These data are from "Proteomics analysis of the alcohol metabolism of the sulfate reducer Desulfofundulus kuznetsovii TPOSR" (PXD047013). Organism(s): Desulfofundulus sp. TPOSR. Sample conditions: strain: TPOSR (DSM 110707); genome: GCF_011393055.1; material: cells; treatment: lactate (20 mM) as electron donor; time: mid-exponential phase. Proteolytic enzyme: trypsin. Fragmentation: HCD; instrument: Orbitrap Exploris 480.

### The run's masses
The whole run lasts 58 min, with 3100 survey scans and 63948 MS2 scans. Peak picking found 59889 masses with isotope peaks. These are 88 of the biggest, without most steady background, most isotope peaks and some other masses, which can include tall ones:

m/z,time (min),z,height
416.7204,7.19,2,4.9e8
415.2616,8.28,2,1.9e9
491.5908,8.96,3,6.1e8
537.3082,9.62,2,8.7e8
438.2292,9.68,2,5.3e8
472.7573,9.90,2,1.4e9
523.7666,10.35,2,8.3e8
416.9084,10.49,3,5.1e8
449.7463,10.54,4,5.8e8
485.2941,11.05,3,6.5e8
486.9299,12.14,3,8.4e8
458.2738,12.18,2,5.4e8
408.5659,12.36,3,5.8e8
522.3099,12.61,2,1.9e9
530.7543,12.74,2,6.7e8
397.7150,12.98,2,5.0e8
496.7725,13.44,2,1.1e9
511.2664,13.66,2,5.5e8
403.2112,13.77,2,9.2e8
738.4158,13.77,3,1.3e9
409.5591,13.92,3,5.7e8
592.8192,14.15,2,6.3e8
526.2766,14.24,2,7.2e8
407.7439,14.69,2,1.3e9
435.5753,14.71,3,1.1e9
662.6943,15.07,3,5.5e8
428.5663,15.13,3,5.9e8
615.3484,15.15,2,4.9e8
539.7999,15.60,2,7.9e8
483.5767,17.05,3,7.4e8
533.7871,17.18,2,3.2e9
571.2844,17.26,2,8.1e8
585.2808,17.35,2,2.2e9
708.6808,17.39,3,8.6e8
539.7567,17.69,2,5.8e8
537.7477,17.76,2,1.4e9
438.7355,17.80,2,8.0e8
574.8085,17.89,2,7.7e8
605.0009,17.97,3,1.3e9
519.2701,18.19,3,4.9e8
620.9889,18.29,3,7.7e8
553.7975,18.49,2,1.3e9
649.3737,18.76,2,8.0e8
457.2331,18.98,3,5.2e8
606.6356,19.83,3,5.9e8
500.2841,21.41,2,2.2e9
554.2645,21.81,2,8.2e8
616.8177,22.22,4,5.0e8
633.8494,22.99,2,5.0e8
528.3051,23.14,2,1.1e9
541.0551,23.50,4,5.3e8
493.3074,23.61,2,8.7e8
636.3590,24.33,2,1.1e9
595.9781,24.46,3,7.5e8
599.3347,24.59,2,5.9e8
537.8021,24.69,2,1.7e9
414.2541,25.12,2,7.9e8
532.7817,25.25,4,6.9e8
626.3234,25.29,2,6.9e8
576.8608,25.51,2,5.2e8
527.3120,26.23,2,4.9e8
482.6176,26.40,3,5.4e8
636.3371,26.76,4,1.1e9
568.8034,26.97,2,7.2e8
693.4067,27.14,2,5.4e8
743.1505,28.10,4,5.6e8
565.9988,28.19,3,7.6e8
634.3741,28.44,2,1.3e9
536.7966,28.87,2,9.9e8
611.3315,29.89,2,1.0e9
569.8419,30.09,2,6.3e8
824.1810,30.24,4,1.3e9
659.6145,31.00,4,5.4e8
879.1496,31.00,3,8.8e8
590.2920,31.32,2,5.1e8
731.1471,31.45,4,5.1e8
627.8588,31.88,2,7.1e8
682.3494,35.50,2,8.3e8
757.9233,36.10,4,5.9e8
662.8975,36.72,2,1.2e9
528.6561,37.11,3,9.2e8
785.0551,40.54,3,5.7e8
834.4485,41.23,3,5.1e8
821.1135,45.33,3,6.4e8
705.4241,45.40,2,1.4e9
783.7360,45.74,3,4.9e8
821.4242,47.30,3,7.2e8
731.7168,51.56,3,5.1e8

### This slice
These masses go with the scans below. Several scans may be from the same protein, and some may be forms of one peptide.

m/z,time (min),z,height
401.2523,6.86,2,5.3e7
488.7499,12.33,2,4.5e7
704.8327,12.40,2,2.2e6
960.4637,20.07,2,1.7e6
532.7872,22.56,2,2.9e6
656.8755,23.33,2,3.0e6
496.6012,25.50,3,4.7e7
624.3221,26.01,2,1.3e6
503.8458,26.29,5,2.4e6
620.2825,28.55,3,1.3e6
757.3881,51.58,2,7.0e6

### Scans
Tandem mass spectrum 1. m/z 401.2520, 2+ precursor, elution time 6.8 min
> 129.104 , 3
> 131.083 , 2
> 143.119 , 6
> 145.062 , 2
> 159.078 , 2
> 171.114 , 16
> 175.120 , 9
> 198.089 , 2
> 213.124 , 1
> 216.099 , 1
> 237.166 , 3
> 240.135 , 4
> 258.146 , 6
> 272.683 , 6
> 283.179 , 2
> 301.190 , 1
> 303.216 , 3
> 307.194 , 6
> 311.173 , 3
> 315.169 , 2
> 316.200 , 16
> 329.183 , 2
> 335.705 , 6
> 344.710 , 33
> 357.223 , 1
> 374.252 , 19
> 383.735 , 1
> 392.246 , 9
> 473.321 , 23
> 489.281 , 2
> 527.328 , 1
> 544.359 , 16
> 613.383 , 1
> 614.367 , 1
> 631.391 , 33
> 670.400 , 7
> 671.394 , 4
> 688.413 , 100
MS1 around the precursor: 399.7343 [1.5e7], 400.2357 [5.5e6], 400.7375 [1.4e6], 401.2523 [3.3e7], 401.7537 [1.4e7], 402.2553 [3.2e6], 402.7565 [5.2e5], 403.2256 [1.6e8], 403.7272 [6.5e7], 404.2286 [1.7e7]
Annotated peaks:
internal-SA-28 131.083
a2 143.119
internal-GS 145.062
internal-SA 159.078
b2 171.114
y1 175.120
internal-GSA-18 198.089
internal-GSA 216.099
y4^2 237.166
b3-18 240.135
b3 258.146
y5^2 272.683
a4 301.190
y2 303.216
y6-18^2 307.194
b4-18 311.173
internal-GSAV 315.169
y6^2 316.200
b4 329.183
y7-18^2 335.705
y7^2 344.710
y3-17 357.223
y3 374.252
p-18^2 392.246
y4 473.321
y5-17 527.328
y5 544.359
y6-18 613.383
y6-17 614.367
y6 631.391
y7-18 670.400
y7 688.413
Peptide matches:
  IGSAVAKR [firm, 99%]

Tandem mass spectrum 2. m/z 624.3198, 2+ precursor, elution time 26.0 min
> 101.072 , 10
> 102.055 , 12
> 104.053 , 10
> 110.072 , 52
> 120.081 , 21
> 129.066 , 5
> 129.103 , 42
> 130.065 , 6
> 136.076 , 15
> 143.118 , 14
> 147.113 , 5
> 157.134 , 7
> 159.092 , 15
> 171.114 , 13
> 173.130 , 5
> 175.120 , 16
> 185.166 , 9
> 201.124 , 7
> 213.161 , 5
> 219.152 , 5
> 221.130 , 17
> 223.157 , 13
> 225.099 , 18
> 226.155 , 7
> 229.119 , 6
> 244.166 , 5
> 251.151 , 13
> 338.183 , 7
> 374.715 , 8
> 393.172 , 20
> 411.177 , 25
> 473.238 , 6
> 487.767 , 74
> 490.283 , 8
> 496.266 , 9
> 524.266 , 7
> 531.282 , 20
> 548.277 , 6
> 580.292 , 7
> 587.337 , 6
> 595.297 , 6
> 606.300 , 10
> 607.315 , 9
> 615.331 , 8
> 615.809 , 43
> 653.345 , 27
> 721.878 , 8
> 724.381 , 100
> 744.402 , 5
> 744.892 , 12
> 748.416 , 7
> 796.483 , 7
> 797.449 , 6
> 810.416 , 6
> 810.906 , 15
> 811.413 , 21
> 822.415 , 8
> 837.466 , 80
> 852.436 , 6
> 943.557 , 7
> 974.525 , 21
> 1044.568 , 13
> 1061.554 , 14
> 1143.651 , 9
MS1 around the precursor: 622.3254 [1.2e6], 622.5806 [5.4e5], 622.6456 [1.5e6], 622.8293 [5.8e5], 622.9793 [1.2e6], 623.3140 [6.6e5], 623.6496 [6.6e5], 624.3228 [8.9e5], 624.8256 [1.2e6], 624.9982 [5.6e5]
Annotated peaks:
imm H 110.072
imm F 120.081
imm Y 136.076
imm W 159.092
internal-HL-28 223.157
internal-SH 225.099
internal-HL 251.151
internal-SHL 338.183
b3-18 393.172
b3 411.177
y8^2 487.767
y4 490.283
a4 496.266
b4 524.266
y9^2 531.282
b5 595.297
p-17^2 615.809
y5 653.345
y6 724.381
y7 837.466
y8 974.525
y9 1061.554
Peptide matches:
  WSHLAYRPFA [firm, 99%]

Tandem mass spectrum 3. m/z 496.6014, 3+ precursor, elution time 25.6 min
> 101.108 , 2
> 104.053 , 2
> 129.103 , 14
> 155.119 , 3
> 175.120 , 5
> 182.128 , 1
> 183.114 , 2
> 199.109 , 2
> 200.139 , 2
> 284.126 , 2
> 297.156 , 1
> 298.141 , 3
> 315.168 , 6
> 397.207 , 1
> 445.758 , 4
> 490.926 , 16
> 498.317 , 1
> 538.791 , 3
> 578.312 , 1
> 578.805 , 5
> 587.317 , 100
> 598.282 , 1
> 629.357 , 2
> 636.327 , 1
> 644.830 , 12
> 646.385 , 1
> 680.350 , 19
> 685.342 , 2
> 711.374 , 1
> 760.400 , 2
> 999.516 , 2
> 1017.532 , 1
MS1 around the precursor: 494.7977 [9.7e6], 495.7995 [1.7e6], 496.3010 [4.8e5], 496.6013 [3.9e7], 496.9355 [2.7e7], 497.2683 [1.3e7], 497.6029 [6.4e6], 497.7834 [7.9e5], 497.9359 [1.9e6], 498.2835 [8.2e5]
Annotated peaks:
a1 101.108
imm M 104.053
y1 175.120
b2-18 182.128
b2-17 183.114
b2 200.139
internal-ADP 284.126
b3-18 297.156
b3-17 298.141
b3 315.168
internal-PGEL 397.207
y7^2 445.758
p-17^3 490.926
y4-17 498.317
y9^2 538.791
y10-18^2 578.312
y10-17^2 578.805
y10^2 587.317
b6 598.282
y5-17 629.357
y11^2 644.830
y5 646.385
y12^2 680.350
b7 711.374
y6-17 760.400
Peptide matches:
  KADPGELMMALRR [firm, 99%]

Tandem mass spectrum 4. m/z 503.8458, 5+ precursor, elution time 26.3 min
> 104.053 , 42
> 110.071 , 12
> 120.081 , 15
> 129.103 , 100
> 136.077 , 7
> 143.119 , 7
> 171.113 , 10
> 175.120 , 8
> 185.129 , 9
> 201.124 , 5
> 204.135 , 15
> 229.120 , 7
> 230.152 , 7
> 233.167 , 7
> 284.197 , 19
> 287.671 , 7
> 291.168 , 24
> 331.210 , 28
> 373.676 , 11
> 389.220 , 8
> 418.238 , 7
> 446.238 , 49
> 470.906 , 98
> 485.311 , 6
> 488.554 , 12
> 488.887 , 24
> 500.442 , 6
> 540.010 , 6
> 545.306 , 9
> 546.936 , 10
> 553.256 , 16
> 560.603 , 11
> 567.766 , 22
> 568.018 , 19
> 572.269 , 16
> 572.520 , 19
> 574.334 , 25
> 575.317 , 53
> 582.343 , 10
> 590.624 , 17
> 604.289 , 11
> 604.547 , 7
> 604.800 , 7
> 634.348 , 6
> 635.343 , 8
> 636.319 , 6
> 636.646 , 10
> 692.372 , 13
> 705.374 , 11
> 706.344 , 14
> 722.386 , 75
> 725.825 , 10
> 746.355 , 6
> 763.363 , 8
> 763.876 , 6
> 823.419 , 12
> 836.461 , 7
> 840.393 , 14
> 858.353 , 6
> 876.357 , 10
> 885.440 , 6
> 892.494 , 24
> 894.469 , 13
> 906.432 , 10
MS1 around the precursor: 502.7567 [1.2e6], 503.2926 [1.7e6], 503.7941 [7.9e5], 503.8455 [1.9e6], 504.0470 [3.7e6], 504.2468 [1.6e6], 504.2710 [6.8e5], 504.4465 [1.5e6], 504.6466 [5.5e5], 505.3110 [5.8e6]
Annotated peaks:
imm M 104.053
imm H 110.071
imm F 120.081
imm Y 136.077
y1 175.120
b2 230.152
y5^2 287.671
y3 331.210
b6^2 373.676
y4 446.238
y12^3 470.906
p-17^5 500.442
b9^2 553.256
b14^3 560.603
y5 574.334
y15^3 590.624
b15^3 604.289
y16^3 636.319
y6 705.374
b6 746.355
y13^2 763.363
b14^2 840.393
y15^2 885.440
Peptide matches:
  TKESYHMIDERAFAMMKDGVR [firm, 99%]

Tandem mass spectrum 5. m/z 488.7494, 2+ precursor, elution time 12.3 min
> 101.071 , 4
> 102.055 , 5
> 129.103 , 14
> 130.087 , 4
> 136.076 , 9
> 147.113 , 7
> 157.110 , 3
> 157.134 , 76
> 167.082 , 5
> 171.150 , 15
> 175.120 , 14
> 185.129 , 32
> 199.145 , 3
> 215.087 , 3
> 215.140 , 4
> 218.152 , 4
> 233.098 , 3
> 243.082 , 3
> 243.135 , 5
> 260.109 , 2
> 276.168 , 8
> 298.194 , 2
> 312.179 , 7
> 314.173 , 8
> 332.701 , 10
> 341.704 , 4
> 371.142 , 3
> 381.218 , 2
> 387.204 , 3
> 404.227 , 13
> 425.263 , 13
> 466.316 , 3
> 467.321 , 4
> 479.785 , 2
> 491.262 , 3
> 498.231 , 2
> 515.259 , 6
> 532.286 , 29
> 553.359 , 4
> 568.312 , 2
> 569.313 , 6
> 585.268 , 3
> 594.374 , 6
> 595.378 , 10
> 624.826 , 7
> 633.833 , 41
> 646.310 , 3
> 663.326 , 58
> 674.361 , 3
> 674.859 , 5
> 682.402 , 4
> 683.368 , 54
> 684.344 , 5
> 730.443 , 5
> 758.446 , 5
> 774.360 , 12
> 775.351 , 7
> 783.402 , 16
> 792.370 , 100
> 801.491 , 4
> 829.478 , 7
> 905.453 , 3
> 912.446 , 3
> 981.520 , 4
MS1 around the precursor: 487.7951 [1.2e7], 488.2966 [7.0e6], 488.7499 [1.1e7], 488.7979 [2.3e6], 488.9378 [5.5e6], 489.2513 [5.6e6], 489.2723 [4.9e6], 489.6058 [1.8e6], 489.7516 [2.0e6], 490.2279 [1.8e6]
Annotated peaks:
imm Q 101.071
imm E 102.055
y1-18 157.110
a2 157.134
y1 175.120
b2 185.129
internal-LE-28 215.140
internal-LE 243.135
internal-MQ 260.109
y2 276.168
b3 314.173
y3-17 387.204
y3 404.227
y4-17 515.259
y4 532.286
y5 663.326
y6-18 774.360
y6-17 775.351
y6 792.370
y7 905.453
Peptide matches:
  ALEMQQTR [firm, 99%]

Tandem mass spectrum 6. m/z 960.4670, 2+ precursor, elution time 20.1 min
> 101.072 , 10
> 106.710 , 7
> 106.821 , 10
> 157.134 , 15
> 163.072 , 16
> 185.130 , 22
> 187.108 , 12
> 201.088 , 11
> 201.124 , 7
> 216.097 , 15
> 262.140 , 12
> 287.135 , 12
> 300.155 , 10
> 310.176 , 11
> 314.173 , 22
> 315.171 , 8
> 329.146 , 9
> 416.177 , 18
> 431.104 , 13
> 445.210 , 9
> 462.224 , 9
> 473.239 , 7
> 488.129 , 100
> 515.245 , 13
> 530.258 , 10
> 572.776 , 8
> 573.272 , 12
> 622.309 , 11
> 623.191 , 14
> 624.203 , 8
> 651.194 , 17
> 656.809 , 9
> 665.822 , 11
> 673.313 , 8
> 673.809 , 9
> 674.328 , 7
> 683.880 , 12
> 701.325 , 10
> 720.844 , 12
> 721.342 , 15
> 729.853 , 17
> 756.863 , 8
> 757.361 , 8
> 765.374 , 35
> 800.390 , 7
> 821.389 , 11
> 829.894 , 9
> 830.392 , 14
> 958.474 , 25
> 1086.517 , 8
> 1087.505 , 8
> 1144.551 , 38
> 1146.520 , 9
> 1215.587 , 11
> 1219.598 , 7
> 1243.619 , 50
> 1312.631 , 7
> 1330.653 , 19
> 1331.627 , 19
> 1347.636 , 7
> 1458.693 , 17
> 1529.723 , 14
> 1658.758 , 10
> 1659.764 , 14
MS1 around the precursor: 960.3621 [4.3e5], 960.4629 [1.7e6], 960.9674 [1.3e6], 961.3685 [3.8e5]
Against scan 5, the neutral mass is about 943.44 Da heavier. Shared peaks include scan 5's b2 and b3. Moved by the same mass: that scan's y2 to 1219.598 (y12 here), y3 to 1347.636 (y13 here).
Annotated peaks:
imm Q 101.072
a2 157.134
y2 163.072
b2 185.130
internal-VS 187.108
internal-GE(+14.02) 201.088
internal-SQ 216.097
y3 262.140
internal-ASQ 287.135
internal-AEV 300.155
b3 314.173
internal-QAE 329.146
internal-SQAE 416.177
b4 445.210
y5 462.224
b5 573.272
b11^2 622.309
b12-18^2 656.809
b12^2 665.822
y13^2 674.328
b6 701.325
b13-18^2 720.844
b13-17^2 721.342
b13^2 729.853
b14-17^2 756.863
b14-17^2 isotope 757.361
b14^2 765.374
b15-17^2 821.389
b15^2 829.894
b15^2 isotope 830.392
y12 1219.598
b11 1243.619
b12-18 1312.631
b12 1330.653
y13 1347.636
b13 1458.693
b14 1529.723
b15 1658.758
b15 isotope 1659.764
Peptide matches:
  ALEMQQTR(+14.02)GE(+14.02)ASQAEVSG [tentative, 60%]

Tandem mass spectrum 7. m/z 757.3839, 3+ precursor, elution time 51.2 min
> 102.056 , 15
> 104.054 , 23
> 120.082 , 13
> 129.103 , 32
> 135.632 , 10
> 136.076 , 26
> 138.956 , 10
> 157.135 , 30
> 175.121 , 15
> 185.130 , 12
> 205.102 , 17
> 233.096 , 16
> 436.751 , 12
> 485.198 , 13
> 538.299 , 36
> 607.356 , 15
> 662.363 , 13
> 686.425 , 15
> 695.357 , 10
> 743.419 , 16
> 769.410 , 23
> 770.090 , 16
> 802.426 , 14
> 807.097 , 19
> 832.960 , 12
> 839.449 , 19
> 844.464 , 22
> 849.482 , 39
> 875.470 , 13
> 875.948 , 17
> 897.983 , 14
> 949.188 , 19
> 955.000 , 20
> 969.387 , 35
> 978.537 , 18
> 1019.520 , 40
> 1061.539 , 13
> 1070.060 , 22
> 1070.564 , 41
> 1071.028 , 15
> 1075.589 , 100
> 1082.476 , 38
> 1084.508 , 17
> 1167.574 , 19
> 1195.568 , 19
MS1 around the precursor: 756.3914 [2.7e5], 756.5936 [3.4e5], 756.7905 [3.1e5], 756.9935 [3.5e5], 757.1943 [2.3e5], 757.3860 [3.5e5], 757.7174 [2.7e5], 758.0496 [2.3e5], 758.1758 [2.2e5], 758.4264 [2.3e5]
Annotated peaks:
imm E 102.056
imm M 104.054
imm Y 136.076
internal-AL-28 157.135
y1 175.121
internal-AL 185.130
a2 205.102
b2 233.096
y9^2 538.299
y6 686.425
y14^2 832.960
y7 849.482
y16^2 955.000
b8 969.387
y8 978.537
y17^2 1019.520
y18-17^2 1061.539
y18^2 1070.060
y18^2 isotope 1070.564
y9 1075.589
b9 1082.476
a10 1167.574
b10 1195.568
Peptide matches:
  MTEDELVEIIPEYDALIVR, carrying a sodium ion in place of a proton (+21.982 Da) at an undetermined site [good, 90%]

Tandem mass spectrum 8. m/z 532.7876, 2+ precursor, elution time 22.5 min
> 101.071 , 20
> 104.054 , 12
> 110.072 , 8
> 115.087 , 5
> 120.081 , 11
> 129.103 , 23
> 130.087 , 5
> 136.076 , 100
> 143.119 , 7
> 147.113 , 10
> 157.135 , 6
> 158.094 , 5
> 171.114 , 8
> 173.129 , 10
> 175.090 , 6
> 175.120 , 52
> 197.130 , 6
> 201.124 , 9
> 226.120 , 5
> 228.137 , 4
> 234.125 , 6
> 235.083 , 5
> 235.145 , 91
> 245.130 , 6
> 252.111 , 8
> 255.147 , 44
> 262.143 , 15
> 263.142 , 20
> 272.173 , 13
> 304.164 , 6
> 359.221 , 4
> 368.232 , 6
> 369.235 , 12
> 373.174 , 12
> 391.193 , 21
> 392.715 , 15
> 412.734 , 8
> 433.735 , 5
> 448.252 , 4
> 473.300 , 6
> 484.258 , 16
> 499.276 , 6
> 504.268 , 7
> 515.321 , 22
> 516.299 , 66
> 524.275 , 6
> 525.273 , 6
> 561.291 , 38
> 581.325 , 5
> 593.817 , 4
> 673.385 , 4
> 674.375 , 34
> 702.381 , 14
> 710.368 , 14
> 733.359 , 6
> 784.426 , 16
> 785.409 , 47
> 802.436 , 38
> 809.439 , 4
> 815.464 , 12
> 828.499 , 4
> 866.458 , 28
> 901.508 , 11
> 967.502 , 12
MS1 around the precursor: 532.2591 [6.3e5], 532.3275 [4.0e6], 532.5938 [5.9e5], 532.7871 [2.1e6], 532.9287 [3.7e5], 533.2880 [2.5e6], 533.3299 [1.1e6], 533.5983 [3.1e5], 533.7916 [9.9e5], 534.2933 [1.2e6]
Annotated peaks:
imm Q 101.071
y1-18 129.103
y1-17 130.087
imm Y 136.076
internal-LG-28 143.119
y1 147.113
internal-LG 171.114
internal-VQ 228.137
a2 235.145
b2-18 245.130
y2 262.143
b2 263.142
y3-18 373.174
b3 391.193
y7-18^2 392.715
y4 504.268
p-17^2 524.275
y5 561.291
b6 674.375
y7-18 784.426
b7-18 785.409
y7 802.436
y8 901.508
Peptide matches:
  YVQLGLEDK [firm, 99%]

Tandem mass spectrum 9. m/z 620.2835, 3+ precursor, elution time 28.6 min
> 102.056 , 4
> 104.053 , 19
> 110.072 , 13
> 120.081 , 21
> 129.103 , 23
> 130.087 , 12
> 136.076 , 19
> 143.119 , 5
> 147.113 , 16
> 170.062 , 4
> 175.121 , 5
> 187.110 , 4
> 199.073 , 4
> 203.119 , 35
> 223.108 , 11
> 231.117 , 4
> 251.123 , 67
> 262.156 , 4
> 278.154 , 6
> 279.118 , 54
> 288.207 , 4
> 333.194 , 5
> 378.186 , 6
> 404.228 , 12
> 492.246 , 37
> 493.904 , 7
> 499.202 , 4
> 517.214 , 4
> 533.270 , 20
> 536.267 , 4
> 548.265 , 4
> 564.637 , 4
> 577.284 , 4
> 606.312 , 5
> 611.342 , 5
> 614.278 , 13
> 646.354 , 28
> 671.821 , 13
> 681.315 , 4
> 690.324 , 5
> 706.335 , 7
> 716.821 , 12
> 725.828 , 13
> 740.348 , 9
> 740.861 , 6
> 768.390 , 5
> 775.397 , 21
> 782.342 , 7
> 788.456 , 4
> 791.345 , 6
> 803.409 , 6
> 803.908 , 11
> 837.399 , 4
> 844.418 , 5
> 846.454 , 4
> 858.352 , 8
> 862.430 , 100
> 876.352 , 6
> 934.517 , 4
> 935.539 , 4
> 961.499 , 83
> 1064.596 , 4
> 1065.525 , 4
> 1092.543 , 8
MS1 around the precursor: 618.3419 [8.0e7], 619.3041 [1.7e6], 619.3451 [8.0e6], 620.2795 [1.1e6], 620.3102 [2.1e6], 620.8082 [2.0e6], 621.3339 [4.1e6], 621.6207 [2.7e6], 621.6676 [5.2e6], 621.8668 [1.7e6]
Annotated peaks:
a1 102.056
imm M 104.053
imm H 110.072
imm F 120.081
y1-18 129.103
y1-17 130.087
imm Y 136.076
y1 147.113
b2-18 199.073
y2 278.154
y8^2 492.246
y12^3 493.904
b4-18 499.202
b4 517.214
p-18^3 614.278
y11^2 671.821
y6-17 681.315
b12-18^2 716.821
b12^2 725.828
y12^2 740.348
b13-18^2 782.342
b13^2 791.345
b7-18 858.352
b7 876.352
Peptide matches:
  ESYHMIDERAFAMMK [good, 90%]

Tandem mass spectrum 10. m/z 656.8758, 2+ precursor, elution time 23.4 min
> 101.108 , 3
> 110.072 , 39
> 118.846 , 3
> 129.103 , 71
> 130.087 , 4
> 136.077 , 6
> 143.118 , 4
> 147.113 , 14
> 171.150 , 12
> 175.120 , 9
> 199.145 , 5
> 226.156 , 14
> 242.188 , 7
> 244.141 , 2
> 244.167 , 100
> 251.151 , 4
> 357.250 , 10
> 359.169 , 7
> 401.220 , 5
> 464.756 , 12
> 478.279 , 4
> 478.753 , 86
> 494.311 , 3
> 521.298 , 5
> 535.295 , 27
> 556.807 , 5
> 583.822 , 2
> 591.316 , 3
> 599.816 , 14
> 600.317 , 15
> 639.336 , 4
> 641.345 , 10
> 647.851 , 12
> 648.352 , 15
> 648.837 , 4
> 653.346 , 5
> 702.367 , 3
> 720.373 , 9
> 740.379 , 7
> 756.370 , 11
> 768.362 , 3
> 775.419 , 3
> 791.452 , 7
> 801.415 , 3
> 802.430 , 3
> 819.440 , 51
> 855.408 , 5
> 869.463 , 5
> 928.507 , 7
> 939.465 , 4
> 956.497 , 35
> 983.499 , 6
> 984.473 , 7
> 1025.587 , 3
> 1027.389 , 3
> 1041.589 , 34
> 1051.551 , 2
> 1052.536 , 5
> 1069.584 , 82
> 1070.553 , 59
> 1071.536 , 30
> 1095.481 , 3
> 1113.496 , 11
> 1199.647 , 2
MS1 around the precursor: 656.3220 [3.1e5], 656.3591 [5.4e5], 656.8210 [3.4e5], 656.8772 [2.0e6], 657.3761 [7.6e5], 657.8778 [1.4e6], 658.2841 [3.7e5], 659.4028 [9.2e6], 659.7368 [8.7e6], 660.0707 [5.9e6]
Annotated peaks:
imm K 101.108
imm H 110.072
y1-18 129.103
y1-17 130.087
y1 147.113
y2-18 226.156
b2 244.141
y2 244.167
internal-HL 251.151
y3 357.250
b3 359.169
b7-18^2 401.220
b8^2 478.753
y4 494.311
b9^2 535.295
b10^2 583.822
b6 720.373
b7 819.440
a8 928.507
b8-17 939.465
b8 956.497
a9 1041.589
b9 1069.584
Peptide matches:
  RSDFITVHLPK [firm, 99%]
Probable second peptide in the scan: IKSNIDYGVFR, charge 2, m/z 656.36; its peaks: y1 175.120, b2 242.188, y4 478.279, y5 641.345, y6 756.370, y8 983.499

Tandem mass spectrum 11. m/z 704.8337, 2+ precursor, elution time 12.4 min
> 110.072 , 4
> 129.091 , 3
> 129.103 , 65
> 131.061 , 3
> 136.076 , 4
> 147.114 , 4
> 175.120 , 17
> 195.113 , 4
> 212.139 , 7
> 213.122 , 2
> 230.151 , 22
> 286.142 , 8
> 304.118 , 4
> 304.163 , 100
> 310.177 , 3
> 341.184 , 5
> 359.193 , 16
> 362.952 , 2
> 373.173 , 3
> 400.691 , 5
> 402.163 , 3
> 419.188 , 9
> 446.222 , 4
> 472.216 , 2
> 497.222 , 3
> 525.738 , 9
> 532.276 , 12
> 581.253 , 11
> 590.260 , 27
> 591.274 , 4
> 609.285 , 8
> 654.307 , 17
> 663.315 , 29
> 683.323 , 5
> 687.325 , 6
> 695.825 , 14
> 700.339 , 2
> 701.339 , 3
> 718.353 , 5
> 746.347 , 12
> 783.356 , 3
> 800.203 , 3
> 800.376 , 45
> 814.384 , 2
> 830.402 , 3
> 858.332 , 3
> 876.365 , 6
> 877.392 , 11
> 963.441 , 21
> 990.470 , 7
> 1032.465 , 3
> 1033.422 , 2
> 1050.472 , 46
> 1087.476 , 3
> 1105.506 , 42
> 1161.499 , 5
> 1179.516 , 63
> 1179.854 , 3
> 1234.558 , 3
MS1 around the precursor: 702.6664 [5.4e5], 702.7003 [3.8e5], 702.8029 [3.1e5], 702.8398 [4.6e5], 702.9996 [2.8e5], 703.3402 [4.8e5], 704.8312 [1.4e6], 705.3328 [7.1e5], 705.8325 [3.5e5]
Relative to scan 4, this peptide measures about 1106.54 Da lighter. Shared peaks include scan 4's b2, b6 and y1.
Annotated peaks:
imm H 110.072
imm Y 136.076
y1 175.120
b2-18 212.139
b2-17 213.122
b2 230.151
y2 304.163
b3-18 341.184
b3 359.193
y6^2 400.691
y3-17 402.163
y3 419.188
b4 446.222
internal-HMID 497.222
y8^2 525.738
y4 532.276
y9-18^2 581.253
y9^2 590.260
b5-18 591.274
b5 609.285
y10^2 654.307
y5 663.315
p-18^2 695.825
a6 718.353
b6 746.347
y6-17 783.356
y6 800.376
b7 877.392
y7 963.441
b8 990.470
y8-18 1032.465
y8 1050.472
b9 1105.506
y9-18 1161.499
y9 1179.516
b10 1234.558
Peptide matches:
  TKESYHMIDER [firm, 99%]

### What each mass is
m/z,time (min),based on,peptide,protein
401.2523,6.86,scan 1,IGSAVAKR,a variant or close relative of D-3-phosphoglycerate dehydrogenase (A0A1M6LFM6)
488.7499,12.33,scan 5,ALEMQQTR,Quinone-modifying oxidoreductase subunit QmoC (A0A1M6L5C9)
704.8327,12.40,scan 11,TKESYHMIDER,D-3-phosphoglycerate dehydrogenase (A0A1M6LFM6)
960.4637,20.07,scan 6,ALEMQQTR(+14.02)GE(+14.02)ASQAEVSG (uncertain),"Quinone-modifying oxidoreductase subunit QmoC (A0A1M6L5C9), if the peptide is right"
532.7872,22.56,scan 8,YVQLGLEDK,Quinone-modifying oxidoreductase subunit QmoC (A0A1M6L5C9)
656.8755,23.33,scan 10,RSDFITVHLPK,D-3-phosphoglycerate dehydrogenase (A0A1M6LFM6)
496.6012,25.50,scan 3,KADPGELMMALRR,Quinone-modifying oxidoreductase subunit QmoC (A0A1M6L5C9)
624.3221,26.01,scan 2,WSHLAYRPFA,Quinone-modifying oxidoreductase subunit QmoC (A0A1M6L5C9)
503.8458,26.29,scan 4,TKESYHMIDERAFAMMKDGVR,D-3-phosphoglycerate dehydrogenase (A0A1M6LFM6)
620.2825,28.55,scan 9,ESYHMIDERAFAMMK,D-3-phosphoglycerate dehydrogenase (A0A1M6LFM6)
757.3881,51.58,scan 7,"MTEDELVEIIPEYDALIVR and a sodium ion in place of a proton (+21.982 Da), position not fixed by the fragments",D-3-phosphoglycerate dehydrogenase (A0A1M6LFM6)

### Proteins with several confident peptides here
- Scans 1, 4, 7, 9, 10 and 11: 6 peptides of D-3-phosphoglycerate dehydrogenase (SAMN02745219_03140, A0A1M6LFM6, Desulfofundulus thermosubterraneus) or of its close relatives.
- Scans 2, 3, 5 and 8: 4 peptides of Quinone-modifying oxidoreductase subunit QmoC (SAMN02745219_03062, A0A1M6L5C9, Desulfofundulus thermosubterraneus). These scans cover residues 49-57, 80-92, 345-354 and 364-371 of its 381 residues. Scan 6 may belong here too.